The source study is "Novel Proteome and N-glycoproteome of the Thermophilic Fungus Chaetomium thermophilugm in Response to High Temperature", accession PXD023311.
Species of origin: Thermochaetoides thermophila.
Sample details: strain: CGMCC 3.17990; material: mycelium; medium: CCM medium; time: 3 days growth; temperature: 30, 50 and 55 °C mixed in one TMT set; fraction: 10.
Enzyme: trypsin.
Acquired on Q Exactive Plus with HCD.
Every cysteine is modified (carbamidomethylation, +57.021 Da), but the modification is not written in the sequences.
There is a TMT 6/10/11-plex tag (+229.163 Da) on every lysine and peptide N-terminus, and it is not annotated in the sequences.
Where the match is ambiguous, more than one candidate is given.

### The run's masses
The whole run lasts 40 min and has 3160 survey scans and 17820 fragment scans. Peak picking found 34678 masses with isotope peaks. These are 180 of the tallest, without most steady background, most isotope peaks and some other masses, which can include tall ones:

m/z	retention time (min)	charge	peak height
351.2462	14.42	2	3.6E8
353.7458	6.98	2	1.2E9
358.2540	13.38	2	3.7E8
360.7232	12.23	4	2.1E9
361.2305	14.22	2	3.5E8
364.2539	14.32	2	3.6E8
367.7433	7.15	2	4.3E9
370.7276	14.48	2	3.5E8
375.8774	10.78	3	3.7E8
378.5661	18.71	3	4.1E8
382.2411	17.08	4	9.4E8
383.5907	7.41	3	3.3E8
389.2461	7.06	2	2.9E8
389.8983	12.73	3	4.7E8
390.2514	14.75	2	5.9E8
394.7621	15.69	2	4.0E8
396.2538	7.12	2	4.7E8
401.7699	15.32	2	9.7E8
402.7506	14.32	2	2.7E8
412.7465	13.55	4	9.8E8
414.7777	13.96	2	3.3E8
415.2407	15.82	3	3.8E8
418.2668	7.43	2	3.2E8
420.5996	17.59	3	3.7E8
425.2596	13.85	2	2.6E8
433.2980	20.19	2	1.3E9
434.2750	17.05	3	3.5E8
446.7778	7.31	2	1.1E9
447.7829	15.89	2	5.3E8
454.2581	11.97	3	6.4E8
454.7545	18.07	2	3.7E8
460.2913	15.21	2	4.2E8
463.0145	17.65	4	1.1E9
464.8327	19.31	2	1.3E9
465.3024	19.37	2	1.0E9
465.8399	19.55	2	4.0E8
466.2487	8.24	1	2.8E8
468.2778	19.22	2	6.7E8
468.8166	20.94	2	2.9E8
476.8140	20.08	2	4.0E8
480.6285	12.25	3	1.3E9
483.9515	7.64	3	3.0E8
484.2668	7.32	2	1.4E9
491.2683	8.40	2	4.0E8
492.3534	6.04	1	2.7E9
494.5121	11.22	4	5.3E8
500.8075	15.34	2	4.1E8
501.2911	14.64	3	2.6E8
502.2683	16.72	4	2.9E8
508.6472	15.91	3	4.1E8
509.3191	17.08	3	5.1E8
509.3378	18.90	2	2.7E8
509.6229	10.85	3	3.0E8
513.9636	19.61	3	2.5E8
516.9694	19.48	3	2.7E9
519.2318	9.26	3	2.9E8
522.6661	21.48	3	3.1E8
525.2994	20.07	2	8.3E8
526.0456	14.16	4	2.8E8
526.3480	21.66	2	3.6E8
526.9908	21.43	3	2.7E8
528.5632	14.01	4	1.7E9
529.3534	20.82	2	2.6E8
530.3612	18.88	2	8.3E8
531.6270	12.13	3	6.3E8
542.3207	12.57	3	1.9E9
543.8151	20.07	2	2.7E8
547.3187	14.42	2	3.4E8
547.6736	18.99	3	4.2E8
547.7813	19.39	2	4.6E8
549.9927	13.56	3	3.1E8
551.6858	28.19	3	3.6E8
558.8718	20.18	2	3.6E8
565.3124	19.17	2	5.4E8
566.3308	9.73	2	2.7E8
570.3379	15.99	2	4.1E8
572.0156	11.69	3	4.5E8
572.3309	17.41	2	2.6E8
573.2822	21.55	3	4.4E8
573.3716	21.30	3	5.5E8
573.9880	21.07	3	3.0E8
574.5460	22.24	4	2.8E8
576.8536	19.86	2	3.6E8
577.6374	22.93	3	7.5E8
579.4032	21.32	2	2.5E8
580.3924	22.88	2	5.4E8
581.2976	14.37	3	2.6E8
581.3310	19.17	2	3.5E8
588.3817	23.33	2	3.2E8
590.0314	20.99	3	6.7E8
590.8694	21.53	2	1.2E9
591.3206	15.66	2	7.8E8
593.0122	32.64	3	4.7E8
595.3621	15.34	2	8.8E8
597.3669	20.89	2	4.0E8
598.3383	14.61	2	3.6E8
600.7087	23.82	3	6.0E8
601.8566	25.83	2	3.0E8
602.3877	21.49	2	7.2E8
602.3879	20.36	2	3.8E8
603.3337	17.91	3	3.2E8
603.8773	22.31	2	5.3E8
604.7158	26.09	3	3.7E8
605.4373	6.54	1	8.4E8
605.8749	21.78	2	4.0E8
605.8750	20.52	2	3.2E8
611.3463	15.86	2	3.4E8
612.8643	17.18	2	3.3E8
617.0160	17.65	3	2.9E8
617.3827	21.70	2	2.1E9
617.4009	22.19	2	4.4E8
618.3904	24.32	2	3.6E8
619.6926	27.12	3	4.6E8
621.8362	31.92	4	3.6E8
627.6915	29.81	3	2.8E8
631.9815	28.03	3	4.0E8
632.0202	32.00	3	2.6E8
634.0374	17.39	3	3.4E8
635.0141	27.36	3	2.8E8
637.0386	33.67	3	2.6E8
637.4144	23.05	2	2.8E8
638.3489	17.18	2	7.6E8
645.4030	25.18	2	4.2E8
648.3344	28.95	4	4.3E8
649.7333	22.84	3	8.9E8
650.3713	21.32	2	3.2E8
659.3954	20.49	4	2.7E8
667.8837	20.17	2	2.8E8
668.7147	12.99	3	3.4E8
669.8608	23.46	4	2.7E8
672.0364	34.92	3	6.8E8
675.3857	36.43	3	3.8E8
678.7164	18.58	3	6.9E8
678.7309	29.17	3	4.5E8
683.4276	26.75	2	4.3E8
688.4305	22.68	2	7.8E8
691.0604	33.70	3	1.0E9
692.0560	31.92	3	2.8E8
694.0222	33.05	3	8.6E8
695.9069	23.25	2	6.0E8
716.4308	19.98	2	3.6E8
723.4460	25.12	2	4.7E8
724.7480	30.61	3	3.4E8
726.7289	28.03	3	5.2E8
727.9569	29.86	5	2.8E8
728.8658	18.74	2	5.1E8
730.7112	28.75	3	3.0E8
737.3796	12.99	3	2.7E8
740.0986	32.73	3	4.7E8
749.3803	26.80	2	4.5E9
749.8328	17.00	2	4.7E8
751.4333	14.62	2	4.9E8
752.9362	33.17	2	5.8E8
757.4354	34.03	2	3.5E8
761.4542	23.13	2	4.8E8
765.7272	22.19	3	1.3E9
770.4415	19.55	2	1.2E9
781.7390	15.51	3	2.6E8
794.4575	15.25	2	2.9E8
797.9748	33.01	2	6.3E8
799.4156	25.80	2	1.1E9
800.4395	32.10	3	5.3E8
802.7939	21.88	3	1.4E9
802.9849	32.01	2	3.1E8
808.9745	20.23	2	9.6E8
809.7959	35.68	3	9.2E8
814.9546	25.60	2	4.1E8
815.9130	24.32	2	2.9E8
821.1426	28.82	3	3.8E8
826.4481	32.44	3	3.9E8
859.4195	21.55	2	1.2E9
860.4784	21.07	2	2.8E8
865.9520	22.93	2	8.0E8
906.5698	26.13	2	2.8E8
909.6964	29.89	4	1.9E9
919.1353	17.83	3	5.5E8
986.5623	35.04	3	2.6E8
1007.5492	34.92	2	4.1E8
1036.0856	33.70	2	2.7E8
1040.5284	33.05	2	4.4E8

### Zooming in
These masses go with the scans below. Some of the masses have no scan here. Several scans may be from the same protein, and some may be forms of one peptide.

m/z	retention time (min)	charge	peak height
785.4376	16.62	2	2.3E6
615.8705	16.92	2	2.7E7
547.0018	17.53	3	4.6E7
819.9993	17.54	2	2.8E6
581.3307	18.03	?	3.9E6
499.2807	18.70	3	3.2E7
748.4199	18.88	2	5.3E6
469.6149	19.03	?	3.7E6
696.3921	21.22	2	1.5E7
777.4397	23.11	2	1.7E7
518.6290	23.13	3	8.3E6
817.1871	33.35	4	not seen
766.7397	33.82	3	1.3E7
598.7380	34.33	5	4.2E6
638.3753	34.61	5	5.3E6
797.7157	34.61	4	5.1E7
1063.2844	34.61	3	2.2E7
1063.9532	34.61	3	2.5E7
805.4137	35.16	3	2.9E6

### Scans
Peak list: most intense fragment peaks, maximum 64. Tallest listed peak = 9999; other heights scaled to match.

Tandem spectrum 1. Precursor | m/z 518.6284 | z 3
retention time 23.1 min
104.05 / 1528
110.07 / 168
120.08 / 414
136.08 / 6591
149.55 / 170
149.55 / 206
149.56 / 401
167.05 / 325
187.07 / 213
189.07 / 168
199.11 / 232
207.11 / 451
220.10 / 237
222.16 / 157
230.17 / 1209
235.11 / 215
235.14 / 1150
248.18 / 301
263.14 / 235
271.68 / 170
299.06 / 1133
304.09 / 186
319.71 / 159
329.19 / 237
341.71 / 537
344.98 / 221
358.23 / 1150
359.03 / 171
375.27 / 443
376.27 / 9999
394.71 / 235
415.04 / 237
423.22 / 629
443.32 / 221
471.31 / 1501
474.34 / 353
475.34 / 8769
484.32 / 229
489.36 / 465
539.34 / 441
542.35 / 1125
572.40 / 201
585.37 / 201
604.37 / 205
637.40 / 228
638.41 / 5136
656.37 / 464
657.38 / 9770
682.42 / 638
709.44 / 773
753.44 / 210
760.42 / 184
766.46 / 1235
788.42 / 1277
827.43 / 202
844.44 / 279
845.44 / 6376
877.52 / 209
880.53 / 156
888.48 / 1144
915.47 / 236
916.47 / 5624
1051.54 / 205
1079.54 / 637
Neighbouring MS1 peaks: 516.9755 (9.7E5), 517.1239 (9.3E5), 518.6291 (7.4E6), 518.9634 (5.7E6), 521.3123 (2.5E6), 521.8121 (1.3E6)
Possible peptides:
1. QIADMGAYVK (almost certain, 99%)
Source protein: Eukaryotic translation initiation factor 2 subunit alpha (CTHT_0032740, G0S597, Chaetomium thermophilum)
Ions assigned: 376.27: y1 | 657.38: b4 | 475.34: y2 | 136.08: Imm-Y | 845.44: b6 | 916.47: b7 | 638.41: y3 | 104.05: Imm-M | 471.31: b2 | 788.42: b5 | 766.46: y5 | 230.17: whole tag | 358.23: b1 | 235.14: internal-YV-CO | 888.48: a7 | 542.35: b3 | 709.44: y4 | 1079.54: b8 | 207.11: internal-AY-CO | 263.14: internal-YV | 443.32: a2 | 235.11: internal-AY | 187.07: internal-AD | 1051.54: a8 | 827.43: b6-H2O | 304.09: internal-DMG | 760.42: a5 | 189.07: internal-MG | 319.71: y3++

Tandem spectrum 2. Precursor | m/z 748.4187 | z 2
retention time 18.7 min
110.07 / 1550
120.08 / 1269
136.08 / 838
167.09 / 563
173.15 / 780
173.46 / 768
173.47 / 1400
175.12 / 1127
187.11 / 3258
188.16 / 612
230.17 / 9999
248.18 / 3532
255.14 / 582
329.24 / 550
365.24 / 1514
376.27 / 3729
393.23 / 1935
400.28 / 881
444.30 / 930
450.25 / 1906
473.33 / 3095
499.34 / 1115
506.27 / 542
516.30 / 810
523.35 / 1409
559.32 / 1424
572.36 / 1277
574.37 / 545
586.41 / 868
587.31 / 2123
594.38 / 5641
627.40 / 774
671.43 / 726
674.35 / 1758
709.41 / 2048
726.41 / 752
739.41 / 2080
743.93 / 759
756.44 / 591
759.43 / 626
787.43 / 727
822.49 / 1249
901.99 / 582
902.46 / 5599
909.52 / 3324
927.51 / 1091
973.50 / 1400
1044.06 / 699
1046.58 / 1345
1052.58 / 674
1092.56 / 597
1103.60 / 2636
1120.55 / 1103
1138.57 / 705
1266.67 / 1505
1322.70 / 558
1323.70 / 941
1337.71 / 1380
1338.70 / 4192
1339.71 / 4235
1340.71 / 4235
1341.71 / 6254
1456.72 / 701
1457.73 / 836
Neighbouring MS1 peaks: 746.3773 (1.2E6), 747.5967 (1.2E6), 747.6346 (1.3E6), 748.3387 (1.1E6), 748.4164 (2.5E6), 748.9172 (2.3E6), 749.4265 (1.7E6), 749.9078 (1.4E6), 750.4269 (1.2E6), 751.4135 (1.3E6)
Possible peptides:
1. YGHSLDAFK (almost certain, 99%)
Source protein: Eukaryotic translation initiation factor 2 subunit alpha (CTHT_0032740, G0S597, Chaetomium thermophilum)
Ions assigned: 230.17: whole tag | 594.38: y3 | 902.46: b6 | 376.27: y1 | 909.52: y6 | 1103.60: y8 | 587.31: b3 | 739.41: p-H2O++ | 709.41: y4 | 393.23: b1 | 450.25: b2 | 674.35: b4 | 110.07: Imm-H | 365.24: a1 | 559.32: a3 | 523.35: y2 | 973.50: b7 | 1046.58: y7 | 120.08: Imm-F | 822.49: y5 | 1120.55: b8 | 136.08: Imm-Y | 787.43: b5 | 759.43: a5 | 1092.56: a8

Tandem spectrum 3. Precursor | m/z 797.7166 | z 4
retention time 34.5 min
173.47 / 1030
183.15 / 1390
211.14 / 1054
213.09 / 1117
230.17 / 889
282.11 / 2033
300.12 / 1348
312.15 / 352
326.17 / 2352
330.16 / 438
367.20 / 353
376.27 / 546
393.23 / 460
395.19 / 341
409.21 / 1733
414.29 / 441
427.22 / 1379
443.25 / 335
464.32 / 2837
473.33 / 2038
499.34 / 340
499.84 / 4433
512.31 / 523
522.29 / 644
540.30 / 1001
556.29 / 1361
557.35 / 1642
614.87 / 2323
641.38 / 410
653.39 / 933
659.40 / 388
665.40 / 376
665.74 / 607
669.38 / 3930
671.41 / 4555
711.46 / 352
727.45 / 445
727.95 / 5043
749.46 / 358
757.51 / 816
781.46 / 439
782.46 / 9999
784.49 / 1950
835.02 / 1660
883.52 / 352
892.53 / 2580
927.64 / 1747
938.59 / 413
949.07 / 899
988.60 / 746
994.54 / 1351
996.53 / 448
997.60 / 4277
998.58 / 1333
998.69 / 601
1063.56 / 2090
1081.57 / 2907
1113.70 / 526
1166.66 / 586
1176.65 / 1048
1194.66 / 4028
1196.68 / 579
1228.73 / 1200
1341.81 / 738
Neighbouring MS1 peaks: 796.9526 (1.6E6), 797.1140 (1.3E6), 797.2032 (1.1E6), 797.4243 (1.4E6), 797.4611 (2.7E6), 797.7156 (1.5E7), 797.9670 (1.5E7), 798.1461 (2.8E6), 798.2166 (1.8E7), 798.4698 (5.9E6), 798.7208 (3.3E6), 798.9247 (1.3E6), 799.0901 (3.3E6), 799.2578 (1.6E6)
Possible peptides:
1. YYILPDSLPLDTLLIDDAPKPK (almost certain, 99%)
Source protein: Small nuclear ribonucleoprotein Sm D1 (CTHT_0003330, G0RZL0, Chaetomium thermophilum)
Ions assigned: 782.46: b4 | 727.95: y9++ | 671.41: y8++ | 499.84: y5++ | 997.60: y14++ | 1194.66: b8 | 669.38: b3 | 1081.57: b7 | 464.32: y4++ | 892.53: y12++ | 326.17: internal-LPD | 614.87: y7++ | 1063.56: b7-H2O | 473.33: y2 | 282.11: internal-PDS-H2O | 784.49: y10++ | 927.64: y4 | 835.02: y11++ | 557.35: y6++ | 183.15: internal-LP-CO | 427.22: internal-PLDT | 556.29: b2 | 994.54: b6 | 300.12: internal-PDS | 1228.73: y7 | 213.09: internal-PD | 211.14: internal-LP | 1176.65: b8-H2O | 540.30: internal-PLDTL | 653.39: internal-PLDTLL | 949.07: y13++ | 230.17: whole tag | 988.60: y14-H2O++ | 1341.81: y8 | 665.74: y14+++ 13C | 1166.66: a8 | 376.27: y1 | 1113.70: y6 | 393.23: b1 | 330.16: internal-LDT | 641.38: a3 | 665.40: y14+++ | 312.15: internal-LDT-H2O | 883.52: y12-H2O++ | 443.25: internal-LDTL

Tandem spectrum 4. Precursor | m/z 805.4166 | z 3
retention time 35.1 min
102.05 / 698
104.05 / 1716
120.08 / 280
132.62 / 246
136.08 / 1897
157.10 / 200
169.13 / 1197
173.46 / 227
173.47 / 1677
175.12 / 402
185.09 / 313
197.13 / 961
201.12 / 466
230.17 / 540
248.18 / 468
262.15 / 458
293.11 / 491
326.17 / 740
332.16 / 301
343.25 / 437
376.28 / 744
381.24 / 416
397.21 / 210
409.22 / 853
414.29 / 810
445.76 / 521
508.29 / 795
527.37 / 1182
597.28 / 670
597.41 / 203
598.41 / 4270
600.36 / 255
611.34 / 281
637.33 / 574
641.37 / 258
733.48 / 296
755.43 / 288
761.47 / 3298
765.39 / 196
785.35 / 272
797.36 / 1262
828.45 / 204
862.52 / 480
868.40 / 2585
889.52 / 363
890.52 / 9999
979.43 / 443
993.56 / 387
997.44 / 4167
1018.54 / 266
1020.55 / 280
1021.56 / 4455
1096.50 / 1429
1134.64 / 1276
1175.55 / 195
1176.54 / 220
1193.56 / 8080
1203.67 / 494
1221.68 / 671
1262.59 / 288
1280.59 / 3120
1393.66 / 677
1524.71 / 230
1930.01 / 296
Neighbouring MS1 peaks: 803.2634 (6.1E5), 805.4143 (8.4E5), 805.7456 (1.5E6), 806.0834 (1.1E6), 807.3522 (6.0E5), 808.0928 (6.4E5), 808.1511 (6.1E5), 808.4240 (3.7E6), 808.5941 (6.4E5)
Possible peptides:
1. IALAYEMLSPVEACEVFSR (almost certain, 99%)
Source protein: NmrA-like domain-containing protein (CTHT_0062230, G0SE31, Chaetomium thermophilum)
Ions assigned: 890.52: b6 | 1193.56: y10 | 1021.56: b7 | 598.41: b4 | 997.44: y8 | 761.47: b5 | 1280.59: y11 | 868.40: y7 | 136.08: Imm-Y | 104.05: Imm-M | 1096.50: y9 | 1134.64: b8 | 797.36: y6 | 169.13: internal-PV-CO | 527.37: b3 | 197.13: internal-PV | 409.22: y3 | 414.29: b2 | 508.29: y4 | 326.17: internal-PVE | 102.05: Imm-E | 1393.66: y12 | 1221.68: b9 | 597.28: y10++ | 637.33: y5 | 230.17: whole tag | 1203.67: b9-H2O | 293.11: internal-YE | 862.52: a6 | 201.12: internal-LS | 262.15: y2 | 979.43: y8-H2O | 343.25: b1 | 175.12: y1 | 993.56: a7 | 185.09: internal-SP | 332.16: internal-MLS | 733.48: a5 | 1262.59: y11-H2O | 120.08: Imm-F | 1524.71: y13 | 1176.54: y10-NH3 | 397.21: internal-PVEA | 157.10: internal-SP-CO | 1175.55: y10-H2O

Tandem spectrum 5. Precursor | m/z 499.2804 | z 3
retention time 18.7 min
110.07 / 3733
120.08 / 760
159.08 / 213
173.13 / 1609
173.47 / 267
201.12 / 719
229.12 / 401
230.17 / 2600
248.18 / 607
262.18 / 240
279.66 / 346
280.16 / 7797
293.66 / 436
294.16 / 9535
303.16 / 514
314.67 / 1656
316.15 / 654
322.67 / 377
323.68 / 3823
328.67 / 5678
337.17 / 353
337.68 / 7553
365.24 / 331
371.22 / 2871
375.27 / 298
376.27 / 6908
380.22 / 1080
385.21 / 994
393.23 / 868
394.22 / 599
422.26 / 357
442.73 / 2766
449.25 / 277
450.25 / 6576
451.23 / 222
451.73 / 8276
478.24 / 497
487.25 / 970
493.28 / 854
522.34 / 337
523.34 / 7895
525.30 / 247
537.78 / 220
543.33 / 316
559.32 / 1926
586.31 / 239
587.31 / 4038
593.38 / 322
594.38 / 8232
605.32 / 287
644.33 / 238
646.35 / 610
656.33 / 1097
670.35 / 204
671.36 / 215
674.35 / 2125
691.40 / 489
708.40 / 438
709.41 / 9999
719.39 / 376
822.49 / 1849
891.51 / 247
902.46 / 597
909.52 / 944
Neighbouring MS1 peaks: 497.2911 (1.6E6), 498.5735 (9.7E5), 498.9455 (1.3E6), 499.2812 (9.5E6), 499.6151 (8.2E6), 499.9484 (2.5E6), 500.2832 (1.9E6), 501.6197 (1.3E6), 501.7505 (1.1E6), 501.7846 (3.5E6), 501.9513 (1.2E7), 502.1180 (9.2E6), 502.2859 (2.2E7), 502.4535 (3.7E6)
The same neutral mass as scan 2, in a different charge state and at about the same time. Recurring here: that scan's b4, b6, y1, y2, y3, y4, y5 and y6.
Possible peptides:
1. YGHSLDAFK (almost certain, 99%)
Source protein: Eukaryotic translation initiation factor 2 subunit alpha (CTHT_0032740, G0S597, Chaetomium thermophilum)
Ions assigned: 709.41: y4 | 294.16: b3++ | 451.73: b6++ | 594.38: y3 | 523.34: y2 | 337.68: b4++ | 376.27: y1 | 450.25: b2 | 328.67: b4-H2O++ | 587.31: b3 | 110.07: Imm-H | 442.73: b6-H2O++ | 230.17: whole tag | 674.35: b4 | 559.32: a3 | 822.49: y5 | 173.13: internal-SL-CO | 656.33: b4-H2O | 385.21: b5-H2O++ | 487.25: b7++ | 909.52: y6 | 393.23: b1 | 493.28: p-H2O+++ | 120.08: Imm-F | 201.12: internal-SL | 316.15: internal-SLD | 646.35: a4 | 394.22: b5++ | 902.46: b6 | 478.24: b7-H2O++ | 691.40: y4-H2O | 229.12: internal-LD | 422.26: a2 | 365.24: a1 | 891.51: y6-H2O | 262.18: y2++

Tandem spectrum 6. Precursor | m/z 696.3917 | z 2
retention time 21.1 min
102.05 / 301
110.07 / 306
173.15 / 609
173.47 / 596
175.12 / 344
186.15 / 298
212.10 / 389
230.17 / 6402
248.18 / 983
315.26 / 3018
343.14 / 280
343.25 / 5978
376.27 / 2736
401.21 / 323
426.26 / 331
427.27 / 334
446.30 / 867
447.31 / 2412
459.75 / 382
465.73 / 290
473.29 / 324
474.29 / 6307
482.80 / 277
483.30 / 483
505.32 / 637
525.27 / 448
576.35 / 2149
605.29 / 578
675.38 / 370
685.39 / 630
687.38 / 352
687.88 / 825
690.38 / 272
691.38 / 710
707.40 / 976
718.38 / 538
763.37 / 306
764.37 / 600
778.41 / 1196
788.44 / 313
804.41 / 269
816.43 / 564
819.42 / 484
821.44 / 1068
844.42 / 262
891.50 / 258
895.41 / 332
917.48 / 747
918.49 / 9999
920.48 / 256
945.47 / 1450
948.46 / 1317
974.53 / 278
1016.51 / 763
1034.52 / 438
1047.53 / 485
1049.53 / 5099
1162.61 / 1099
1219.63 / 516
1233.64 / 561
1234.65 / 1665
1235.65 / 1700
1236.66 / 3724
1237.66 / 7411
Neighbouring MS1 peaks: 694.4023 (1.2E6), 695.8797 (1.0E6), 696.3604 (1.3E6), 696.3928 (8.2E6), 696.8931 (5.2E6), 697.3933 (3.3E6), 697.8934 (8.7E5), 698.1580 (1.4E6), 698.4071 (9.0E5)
Possible peptides:
1. IMPNMEAK (almost certain, 99%)
Source protein: Uncharacterized protein (CTHT_0054110, G0SBM5, Chaetomium thermophilum)
Ions assigned: 918.49: y6 | 230.17: whole tag | 474.29: b2 | 343.25: b1 | 1049.53: y7 | 315.26: a1 | 376.27: y1 | 447.31: y2 | 576.35: y3 | 945.47: b6 | 821.44: y5 | 707.40: y4 | 446.30: a2 | 687.88: p-NH3++ | 1016.51: b7 | 685.39: b4 | 816.43: b5 | 525.27: y7++ | 212.10: internal-PN | 459.75: y6++ | 788.44: a5 | 102.05: Imm-E | 343.14: internal-MPN | 804.41: y5-NH3

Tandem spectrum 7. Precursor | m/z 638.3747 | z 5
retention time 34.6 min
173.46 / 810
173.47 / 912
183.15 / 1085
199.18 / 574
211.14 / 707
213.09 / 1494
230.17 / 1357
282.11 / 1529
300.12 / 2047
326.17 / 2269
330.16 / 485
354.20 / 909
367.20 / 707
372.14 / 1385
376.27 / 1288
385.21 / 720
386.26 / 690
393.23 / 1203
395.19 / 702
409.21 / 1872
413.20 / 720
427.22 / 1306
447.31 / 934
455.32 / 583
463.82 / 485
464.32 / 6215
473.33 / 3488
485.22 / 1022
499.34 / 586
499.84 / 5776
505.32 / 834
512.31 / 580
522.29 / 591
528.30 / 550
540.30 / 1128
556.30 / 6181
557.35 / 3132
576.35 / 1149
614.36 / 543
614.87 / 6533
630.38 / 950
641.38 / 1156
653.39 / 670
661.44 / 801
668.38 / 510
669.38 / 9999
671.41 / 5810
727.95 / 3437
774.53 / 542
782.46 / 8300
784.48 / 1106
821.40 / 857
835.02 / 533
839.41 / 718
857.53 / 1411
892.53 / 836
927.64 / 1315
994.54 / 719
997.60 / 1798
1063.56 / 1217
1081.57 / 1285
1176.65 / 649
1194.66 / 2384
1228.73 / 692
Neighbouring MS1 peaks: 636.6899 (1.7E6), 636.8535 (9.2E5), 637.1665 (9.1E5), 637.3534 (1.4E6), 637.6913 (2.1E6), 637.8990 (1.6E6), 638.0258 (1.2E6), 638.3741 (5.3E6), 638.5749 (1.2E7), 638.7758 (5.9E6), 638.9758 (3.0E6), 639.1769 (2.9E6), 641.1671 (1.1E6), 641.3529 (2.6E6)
Same neutral mass as scan 3, in a different charge state and at about the same time. The peaks in common include scan 3's y6++, y7, y7++, y8++, y9++, y11++, y12++ and y14++.
Possible peptides:
1. YYILPDSLPLDTLLIDDAPKPK (almost certain, 99%)
Source protein: Small nuclear ribonucleoprotein Sm D1 (CTHT_0003330, G0RZL0, Chaetomium thermophilum)
Ions assigned: 669.38: b3 | 782.46: b4 | 614.87: y7++ | 464.32: y4++ | 556.30: b2 | 671.41: y8++ | 499.84: y5++ | 473.33: y2 | 727.95: y9++ | 557.35: y6++ | 1194.66: b8 | 326.17: internal-LPD | 300.12: internal-PDS | 997.60: y14++ | 282.11: internal-PDS-H2O | 213.09: internal-PD | 230.17: whole tag | 927.64: y4 | 427.22: internal-PLDT | 376.27: y1 | 1081.57: b7 | 1063.56: b7-H2O | 393.23: b1 | 641.38: a3 | 540.30: internal-PLDTL | 183.15: internal-LP-CO | 892.53: y12++ | 413.20: internal-LPDS | 994.54: b6 | 211.14: internal-LP | 1228.73: y7 | 653.39: internal-PLDTLL | 1176.65: b8-H2O | 455.32: y2-H2O | 528.30: a2 | 835.02: y11++ | 330.16: internal-LDT

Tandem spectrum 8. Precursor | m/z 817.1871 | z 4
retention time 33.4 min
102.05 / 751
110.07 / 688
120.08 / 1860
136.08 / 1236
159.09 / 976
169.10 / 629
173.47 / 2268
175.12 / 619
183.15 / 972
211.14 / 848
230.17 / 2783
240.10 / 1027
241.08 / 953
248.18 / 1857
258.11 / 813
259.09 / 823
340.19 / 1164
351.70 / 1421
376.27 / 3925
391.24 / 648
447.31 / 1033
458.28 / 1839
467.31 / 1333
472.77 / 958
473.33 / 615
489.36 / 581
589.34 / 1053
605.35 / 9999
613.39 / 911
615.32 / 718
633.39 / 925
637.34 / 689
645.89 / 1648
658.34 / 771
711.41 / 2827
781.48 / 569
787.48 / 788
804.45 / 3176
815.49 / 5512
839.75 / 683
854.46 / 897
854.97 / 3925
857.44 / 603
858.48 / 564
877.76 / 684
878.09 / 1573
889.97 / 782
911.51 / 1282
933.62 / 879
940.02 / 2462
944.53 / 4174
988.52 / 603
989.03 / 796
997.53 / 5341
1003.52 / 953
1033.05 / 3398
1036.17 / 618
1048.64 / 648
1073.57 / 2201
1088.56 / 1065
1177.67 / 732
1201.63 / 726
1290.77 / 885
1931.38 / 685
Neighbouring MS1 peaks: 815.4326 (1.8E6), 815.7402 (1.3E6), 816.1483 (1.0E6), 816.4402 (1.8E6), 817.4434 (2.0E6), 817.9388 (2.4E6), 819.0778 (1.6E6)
Possible peptides:
1. EVFPLEEQAN[Deamidated]GLTWMLEDEAKK (highly likely, 90%)
Source protein: NmrA-like domain-containing protein (CTHT_0062230, G0SE31, Chaetomium thermophilum)
Ions assigned: 605.35: b3 | 815.49: b5 | 997.53: y13++ | 944.53: b6 | 376.27: y1 | 854.97: y10++ | 1033.05: y14++ | 804.45: y9++ | 711.41: y8++ | 230.17: whole tag | 940.02: y12++ | 1073.57: b7 | 120.08: Imm-F | 458.28: b2 | 645.89: y7++ | 467.31: y4++ | 911.51: y11++ | 340.19: internal-PLE | 1088.56: y15-NH3++ | 589.34: y6++ | 240.10: internal-EQ-H2O | 159.09: Imm-W | 183.15: internal-PL-CO | 241.08: internal-EE-H2O | 1290.77: y7 | 933.62: y4 | 211.14: internal-PL | 259.09: internal-EE | 258.11: internal-EQ | 989.03: y13-NH3++ | 102.05: Imm-E | 1177.67: y6 | 1201.63: b8 | 1048.64: y5

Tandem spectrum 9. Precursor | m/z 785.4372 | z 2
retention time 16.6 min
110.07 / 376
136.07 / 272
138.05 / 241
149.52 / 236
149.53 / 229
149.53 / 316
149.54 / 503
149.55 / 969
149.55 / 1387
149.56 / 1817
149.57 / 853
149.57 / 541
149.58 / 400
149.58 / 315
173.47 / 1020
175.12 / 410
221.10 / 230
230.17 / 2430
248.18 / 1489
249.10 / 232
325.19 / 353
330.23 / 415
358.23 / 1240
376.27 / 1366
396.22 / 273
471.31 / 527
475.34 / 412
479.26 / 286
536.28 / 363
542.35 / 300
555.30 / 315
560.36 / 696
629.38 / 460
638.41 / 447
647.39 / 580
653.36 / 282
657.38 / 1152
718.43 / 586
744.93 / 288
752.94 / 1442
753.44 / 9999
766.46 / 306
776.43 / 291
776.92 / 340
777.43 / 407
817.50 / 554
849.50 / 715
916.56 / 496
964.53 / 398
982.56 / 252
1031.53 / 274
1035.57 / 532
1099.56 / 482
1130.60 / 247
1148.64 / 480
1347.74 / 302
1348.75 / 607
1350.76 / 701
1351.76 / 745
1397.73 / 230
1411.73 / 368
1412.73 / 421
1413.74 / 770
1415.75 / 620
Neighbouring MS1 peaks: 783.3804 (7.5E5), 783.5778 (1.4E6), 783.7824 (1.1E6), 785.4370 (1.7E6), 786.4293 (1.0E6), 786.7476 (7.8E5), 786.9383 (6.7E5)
Compared with scan 1, the neutral mass is about 16.00 Da heavier. Recurring here: scan 1's b1, b2, b3, b4, y1, y2, y3 and y5.
Possible peptides:
1. QIADM[Oxidation]GAYVK (almost certain, 99%)
Source protein: Eukaryotic translation initiation factor 2 subunit alpha (CTHT_0032740, G0S597, Chaetomium thermophilum)
Ions assigned: 753.44: p-CH4SO++ | 230.17: whole tag | 376.27: y1 | 358.23: b1 | 657.38: b4 | 849.50: y6-CH4SO | 1035.57: y8-CH4SO | 471.31: b2 | 1099.56: y8 | 1148.64: y9-CH4SO | 629.38: a4 | 638.41: y3 | 330.23: a1 | 475.34: y2 | 777.43: p-NH3++ 13C | 964.53: y7-CH4SO | 776.92: p-NH3++ | 766.46: y5 | 542.35: b3 | 776.43: p-H2O++ | 1031.53: b8-CH4SO | 136.07: Imm-Y | 1130.60: b9-CH4SO

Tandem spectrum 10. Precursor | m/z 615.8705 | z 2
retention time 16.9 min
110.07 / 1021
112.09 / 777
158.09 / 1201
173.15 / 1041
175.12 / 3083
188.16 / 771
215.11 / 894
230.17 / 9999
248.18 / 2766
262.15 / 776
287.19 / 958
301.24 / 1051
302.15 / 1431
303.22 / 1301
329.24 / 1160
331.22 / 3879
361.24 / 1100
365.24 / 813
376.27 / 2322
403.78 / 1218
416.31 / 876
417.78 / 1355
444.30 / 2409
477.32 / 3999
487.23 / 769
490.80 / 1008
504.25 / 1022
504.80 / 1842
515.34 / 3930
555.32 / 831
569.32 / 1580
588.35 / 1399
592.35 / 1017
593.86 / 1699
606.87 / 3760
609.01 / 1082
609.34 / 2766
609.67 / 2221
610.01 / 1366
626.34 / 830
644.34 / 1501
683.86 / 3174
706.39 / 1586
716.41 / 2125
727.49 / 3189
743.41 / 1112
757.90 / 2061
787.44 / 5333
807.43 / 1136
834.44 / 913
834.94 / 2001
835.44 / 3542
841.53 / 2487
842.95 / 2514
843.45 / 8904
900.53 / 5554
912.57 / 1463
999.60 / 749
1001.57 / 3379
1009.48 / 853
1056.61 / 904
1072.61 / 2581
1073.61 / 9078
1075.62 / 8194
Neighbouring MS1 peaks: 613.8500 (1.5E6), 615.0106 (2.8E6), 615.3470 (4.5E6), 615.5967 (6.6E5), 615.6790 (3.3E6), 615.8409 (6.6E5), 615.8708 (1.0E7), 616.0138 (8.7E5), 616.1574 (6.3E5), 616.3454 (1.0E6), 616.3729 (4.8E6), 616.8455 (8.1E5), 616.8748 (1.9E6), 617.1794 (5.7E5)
Possible peptides:
1. TIAVINASGR (almost certain, 99%)
Source protein: NmrA-like domain-containing protein (CTHT_0062230, G0SE31, Chaetomium thermophilum)
Ions assigned: 230.17: whole tag | 900.53: y9 | 787.44: y8 | 515.34: b3 | 331.22: b1 | 606.87: p-H2O++ | 727.49: b5 | 175.12: y1 | 841.53: b6 | 444.30: b2 | 716.41: y7 | 912.57: b7 | 302.15: y3-NH3 | 303.22: a1 | 158.09: y1-NH3 | 504.25: y5 | 215.11: y2-NH3 | 416.31: a2 | 112.09: Imm-R-NH3 | 487.23: y5-NH3 | 999.60: b8

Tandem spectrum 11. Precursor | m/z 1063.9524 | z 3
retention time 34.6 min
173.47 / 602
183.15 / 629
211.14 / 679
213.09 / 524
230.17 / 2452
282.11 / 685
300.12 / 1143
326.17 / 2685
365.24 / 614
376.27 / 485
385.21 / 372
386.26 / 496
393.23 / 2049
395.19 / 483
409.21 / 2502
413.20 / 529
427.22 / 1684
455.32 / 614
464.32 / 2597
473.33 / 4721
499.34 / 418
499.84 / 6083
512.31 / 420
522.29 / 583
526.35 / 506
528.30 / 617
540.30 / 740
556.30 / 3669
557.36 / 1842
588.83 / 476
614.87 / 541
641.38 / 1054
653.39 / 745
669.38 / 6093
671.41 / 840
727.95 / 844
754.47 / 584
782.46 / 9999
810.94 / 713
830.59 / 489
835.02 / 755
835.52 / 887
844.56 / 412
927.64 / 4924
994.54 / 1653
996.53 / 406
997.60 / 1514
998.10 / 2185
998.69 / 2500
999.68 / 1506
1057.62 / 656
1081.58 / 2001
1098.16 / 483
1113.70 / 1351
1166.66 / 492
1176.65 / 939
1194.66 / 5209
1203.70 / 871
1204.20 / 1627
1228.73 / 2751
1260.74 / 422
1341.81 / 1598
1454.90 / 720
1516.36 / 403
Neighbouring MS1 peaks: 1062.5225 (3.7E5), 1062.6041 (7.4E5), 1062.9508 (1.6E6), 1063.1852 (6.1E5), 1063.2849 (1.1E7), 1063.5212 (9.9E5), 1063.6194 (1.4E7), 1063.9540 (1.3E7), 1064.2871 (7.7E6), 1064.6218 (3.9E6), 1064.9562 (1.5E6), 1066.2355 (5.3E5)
Possible peptides:
1. YYILPDSLPLDTLLIDDAPKPK picked at isotope +2 (almost certain, 99%)
Source protein: Small nuclear ribonucleoprotein Sm D1 (CTHT_0003330, G0RZL0, Chaetomium thermophilum)
Ions assigned: 782.46: b4 | 669.38: b3 | 499.84: y5++ | 1194.66: b8 | 927.64: y4 | 473.33: y2 | 556.30: b2 | 1228.73: y7 | 326.17: internal-LPD | 464.32: y4++ | 230.17: whole tag | 998.10: y14++ 13C | 393.23: b1 | 1081.58: b7 | 557.36: y6++ | 427.22: internal-PLDT | 994.54: b6 | 1204.20: y18++ 13C | 1341.81: y8 | 997.60: y14++ | 1113.70: y6 | 300.12: internal-PDS | 641.38: a3 | 1176.65: b8-H2O | 835.52: y11++ 13C | 1203.70: y18++ | 727.95: y9++ | 671.41: y8++ | 835.02: y11++ | 653.39: internal-PLDTLL | 540.30: internal-PLDTL | 1454.90: y9 | 282.11: internal-PDS-H2O | 211.14: internal-LP | 1057.62: p-NH3+++ | 183.15: internal-LP-CO | 528.30: a2 | 365.24: a1 | 455.32: y2-H2O | 754.47: a4 | 614.87: y7++ | 413.20: internal-LPDS | 213.09: internal-PD | 526.35: internal-APK | 1166.66: a8 | 830.59: y3 | 376.27: y1

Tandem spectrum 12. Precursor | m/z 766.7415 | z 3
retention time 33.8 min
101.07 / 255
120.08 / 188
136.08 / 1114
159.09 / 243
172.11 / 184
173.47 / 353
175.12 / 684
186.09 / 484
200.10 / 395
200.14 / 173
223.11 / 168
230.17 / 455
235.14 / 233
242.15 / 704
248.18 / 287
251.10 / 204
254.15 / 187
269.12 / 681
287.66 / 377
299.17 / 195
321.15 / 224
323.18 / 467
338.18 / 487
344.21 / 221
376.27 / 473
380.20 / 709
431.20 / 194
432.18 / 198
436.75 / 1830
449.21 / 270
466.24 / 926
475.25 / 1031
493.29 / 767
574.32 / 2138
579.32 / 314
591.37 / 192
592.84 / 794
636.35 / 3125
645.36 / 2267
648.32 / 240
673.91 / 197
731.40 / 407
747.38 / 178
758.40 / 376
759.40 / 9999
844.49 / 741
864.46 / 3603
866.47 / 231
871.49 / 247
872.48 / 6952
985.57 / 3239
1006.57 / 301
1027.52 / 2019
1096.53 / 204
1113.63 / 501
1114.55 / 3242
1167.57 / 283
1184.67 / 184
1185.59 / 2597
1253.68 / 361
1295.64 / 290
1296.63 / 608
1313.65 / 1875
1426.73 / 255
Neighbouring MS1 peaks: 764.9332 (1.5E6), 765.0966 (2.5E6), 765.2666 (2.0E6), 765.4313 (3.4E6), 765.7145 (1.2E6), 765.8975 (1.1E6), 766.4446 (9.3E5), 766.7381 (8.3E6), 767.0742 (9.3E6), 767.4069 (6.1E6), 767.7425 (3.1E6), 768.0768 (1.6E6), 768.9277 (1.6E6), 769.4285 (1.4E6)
Possible peptides:
1. NMVANLLQASYVEGIQYR (almost certain, 99%)
Source protein: Uncharacterized protein (CTHT_0054110, G0SBM5, Chaetomium thermophilum)
Ions assigned: 759.40: b5 | 872.48: b6 | 864.46: y7 | 1114.55: y9 | 985.57: b7 | 636.35: y5 | 1185.59: y10 | 645.36: b4 | 574.32: b3 | 1027.52: y8 | 1313.65: y11 | 136.08: Imm-Y | 475.25: b2 | 466.24: y3 | 844.49: a6 | 242.15: internal-LQ | 175.12: y1 | 1296.63: y11-NH3 | 1113.63: b8 | 338.18: y2 | 186.09: internal-AN | 230.17: whole tag | 731.40: a5 | 200.10: internal-QA | 1253.68: b10-H2O | 579.32: y4 | 1295.64: y11-H2O | 1167.57: y10-H2O | 449.21: y3-NH3 | 1426.73: y12 | 101.07: Imm-Q | 648.32: y11-H2O++ | 321.15: y2-NH3 | 344.21: b1 | 1096.53: y9-H2O | 251.10: internal-SY | 299.17: internal-ANL | 1184.67: b9 | 172.11: internal-QA-CO | 747.38: y6-H2O | 223.11: internal-SY-CO

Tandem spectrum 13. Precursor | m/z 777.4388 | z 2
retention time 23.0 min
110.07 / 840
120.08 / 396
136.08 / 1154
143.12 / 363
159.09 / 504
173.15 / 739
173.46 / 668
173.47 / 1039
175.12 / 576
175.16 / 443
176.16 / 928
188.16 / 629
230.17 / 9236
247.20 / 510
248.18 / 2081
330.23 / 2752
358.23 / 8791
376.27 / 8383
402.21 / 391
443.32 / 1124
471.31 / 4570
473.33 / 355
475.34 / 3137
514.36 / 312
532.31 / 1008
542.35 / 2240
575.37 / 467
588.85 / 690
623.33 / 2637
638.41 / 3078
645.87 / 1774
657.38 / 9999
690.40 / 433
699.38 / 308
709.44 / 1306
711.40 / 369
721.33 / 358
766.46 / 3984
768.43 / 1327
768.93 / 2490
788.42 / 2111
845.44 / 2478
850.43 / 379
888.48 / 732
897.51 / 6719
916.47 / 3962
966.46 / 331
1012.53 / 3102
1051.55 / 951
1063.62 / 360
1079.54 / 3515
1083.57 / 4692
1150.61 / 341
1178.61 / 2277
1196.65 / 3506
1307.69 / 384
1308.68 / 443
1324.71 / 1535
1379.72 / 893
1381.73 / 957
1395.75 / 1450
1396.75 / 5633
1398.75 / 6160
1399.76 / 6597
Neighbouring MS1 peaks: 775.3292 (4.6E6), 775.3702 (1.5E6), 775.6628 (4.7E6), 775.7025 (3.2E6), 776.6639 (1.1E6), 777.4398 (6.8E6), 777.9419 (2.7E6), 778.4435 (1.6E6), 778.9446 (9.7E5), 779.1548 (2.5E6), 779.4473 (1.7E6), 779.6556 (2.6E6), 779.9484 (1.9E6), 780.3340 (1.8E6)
The same neutral mass as scan 1, in a different charge state and at about the same time. Shared peaks include scan 1's b6, b7, b8, y1, y2, y3, y4 and y5.
Possible peptides:
1. QIADMGAYVK (almost certain, 99%)
Source protein: Eukaryotic translation initiation factor 2 subunit alpha (CTHT_0032740, G0S597, Chaetomium thermophilum)
Ions assigned: 657.38: b4 | 230.17: whole tag | 358.23: b1 | 376.27: y1 | 897.51: y6 | 1083.57: y8 | 471.31: b2 | 766.46: y5 | 916.47: b7 | 1079.54: b8 | 1196.65: y9 | 475.34: y2 | 1012.53: y7 | 638.41: y3 | 330.23: a1 | 768.93: p-NH3++ | 845.44: b6 | 1178.61: b9 | 542.35: b3 | 788.42: b5 | 768.43: p-H2O++ | 709.44: y4 | 136.08: Imm-Y | 443.32: a2 | 1051.55: a8 | 888.48: a7 | 1150.61: a9 | 514.36: a3

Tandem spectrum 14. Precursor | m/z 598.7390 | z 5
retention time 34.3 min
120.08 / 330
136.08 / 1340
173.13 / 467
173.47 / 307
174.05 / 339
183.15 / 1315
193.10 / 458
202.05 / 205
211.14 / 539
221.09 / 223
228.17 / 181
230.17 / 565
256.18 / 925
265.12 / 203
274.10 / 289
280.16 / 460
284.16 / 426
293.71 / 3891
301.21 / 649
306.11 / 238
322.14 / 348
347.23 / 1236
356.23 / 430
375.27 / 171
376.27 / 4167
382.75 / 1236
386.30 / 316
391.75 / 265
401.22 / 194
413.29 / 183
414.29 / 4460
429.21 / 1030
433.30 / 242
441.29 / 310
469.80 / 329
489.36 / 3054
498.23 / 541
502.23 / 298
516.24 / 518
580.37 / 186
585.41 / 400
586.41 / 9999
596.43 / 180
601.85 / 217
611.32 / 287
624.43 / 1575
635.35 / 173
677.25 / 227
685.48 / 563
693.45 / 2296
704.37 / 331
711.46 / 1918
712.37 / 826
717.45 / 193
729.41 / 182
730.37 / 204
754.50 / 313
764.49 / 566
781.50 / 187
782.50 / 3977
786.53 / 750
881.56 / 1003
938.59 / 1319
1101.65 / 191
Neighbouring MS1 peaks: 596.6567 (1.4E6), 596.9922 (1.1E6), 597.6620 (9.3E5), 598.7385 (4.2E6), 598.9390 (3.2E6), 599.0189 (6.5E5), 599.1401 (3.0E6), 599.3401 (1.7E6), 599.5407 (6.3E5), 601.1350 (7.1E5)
Possible peptides: no confident match

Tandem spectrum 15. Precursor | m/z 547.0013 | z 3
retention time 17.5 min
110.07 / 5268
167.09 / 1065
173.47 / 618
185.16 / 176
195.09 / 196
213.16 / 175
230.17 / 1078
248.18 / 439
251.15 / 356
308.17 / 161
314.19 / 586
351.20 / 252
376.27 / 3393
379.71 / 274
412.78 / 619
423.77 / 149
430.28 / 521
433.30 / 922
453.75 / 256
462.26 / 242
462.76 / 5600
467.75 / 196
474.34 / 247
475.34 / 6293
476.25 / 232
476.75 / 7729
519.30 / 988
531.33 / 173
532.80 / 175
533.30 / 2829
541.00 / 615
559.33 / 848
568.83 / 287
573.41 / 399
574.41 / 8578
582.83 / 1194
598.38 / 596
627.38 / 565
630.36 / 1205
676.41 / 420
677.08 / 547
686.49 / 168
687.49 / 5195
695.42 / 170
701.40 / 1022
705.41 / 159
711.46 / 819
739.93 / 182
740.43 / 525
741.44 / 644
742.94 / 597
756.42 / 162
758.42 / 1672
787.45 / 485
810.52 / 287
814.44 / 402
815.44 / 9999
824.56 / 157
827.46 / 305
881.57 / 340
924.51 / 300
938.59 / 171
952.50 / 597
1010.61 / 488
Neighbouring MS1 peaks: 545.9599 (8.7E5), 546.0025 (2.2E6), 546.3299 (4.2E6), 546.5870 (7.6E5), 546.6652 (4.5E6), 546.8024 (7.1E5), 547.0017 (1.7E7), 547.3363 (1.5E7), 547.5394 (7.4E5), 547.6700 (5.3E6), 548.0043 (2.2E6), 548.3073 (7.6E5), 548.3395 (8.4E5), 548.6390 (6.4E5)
Possible peptides:
1. SIEAAGGHLVVK (almost certain, 99%)
Source protein: Eukaryotic translation initiation factor 2 subunit alpha (CTHT_0032740, G0S597, Chaetomium thermophilum)
Ions assigned: 815.44: b7 | 574.41: y3 | 476.75: b8++ | 475.34: y2 | 110.07: Imm-H | 687.49: y4 | 376.27: y1 | 533.30: b9++ | 758.42: b6 | 630.36: b4 | 582.83: b10++ | 230.17: whole tag | 167.09: internal-GH-CO | 701.40: b5 | 559.33: b3 | 412.78: y5++ | 541.00: p-H2O+++ | 952.50: b8 | 430.28: b2 | 787.45: a7 | 251.15: internal-HL | 881.57: y6 | 924.51: a8 | 467.75: b8-H2O++ | 195.09: internal-GH | 185.16: internal-LV-CO | 213.16: internal-LV | 531.33: a3 | 938.59: y7 | 308.17: internal-GHL | 824.56: y5

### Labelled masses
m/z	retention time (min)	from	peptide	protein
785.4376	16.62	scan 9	QIADM[Oxidation]GAYVK	Eukaryotic translation initiation factor 2 subunit alpha (G0S597)
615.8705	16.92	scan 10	TIAVINASGR	NmrA-like domain-containing protein (G0SE31)
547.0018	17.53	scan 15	SIEAAGGHLVVK	Eukaryotic translation initiation factor 2 subunit alpha (G0S597)
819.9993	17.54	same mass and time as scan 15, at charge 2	SIEAAGGHLVVK	Eukaryotic translation initiation factor 2 subunit alpha (G0S597)
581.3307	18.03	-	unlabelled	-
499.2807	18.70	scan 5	YGHSLDAFK	Eukaryotic translation initiation factor 2 subunit alpha (G0S597)
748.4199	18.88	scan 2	YGHSLDAFK	Eukaryotic translation initiation factor 2 subunit alpha (G0S597)
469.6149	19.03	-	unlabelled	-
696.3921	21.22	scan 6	IMPNMEAK	Uncharacterized protein (G0SBM5)
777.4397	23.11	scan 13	QIADMGAYVK	Eukaryotic translation initiation factor 2 subunit alpha (G0S597)
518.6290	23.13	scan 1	QIADMGAYVK	Eukaryotic translation initiation factor 2 subunit alpha (G0S597)
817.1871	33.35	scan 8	EVFPLEEQAN[Deamidated]GLTWMLEDEAKK	NmrA-like domain-containing protein (G0SE31)
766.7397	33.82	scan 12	NMVANLLQASYVEGIQYR	Uncharacterized protein (G0SBM5)
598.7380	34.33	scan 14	unlabelled	-
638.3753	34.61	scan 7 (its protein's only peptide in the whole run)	YYILPDSLPLDTLLIDDAPKPK	Small nuclear ribonucleoprotein Sm D1 (G0RZL0) (rests on one peptide)
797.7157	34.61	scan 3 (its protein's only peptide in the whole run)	YYILPDSLPLDTLLIDDAPKPK	Small nuclear ribonucleoprotein Sm D1 (G0RZL0) (rests on one peptide)
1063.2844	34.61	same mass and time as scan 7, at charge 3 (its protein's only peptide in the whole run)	YYILPDSLPLDTLLIDDAPKPK	Small nuclear ribonucleoprotein Sm D1 (G0RZL0) (rests on one peptide)
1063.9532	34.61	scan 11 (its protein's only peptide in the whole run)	YYILPDSLPLDTLLIDDAPKPK picked at isotope +2	Small nuclear ribonucleoprotein Sm D1 (G0RZL0) (rests on one peptide)
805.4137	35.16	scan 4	IALAYEMLSPVEACEVFSR	NmrA-like domain-containing protein (G0SE31)

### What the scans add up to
- Scans 1, 2, 5, 9, 13 and 15: 3 peptides of Eukaryotic translation initiation factor 2 subunit alpha (CTHT_0032740, G0S597, Chaetomium thermophilum). These scans cover residues 26-35, 138-146 and 254-265 of its 310 residues.
- Scans 4, 8 and 10: 3 peptides of NmrA-like domain-containing protein (CTHT_0062230, G0SE31, Chaetomium thermophilum). These scans cover residues 16-25, 259-277 and 354-375 of its 440 residues.
- Scans 6 and 12: 2 peptides of Uncharacterized protein (CTHT_0054110, G0SBM5, Chaetomium thermophilum). These scans cover residues 206-223 and 365-372 of its 555 residues.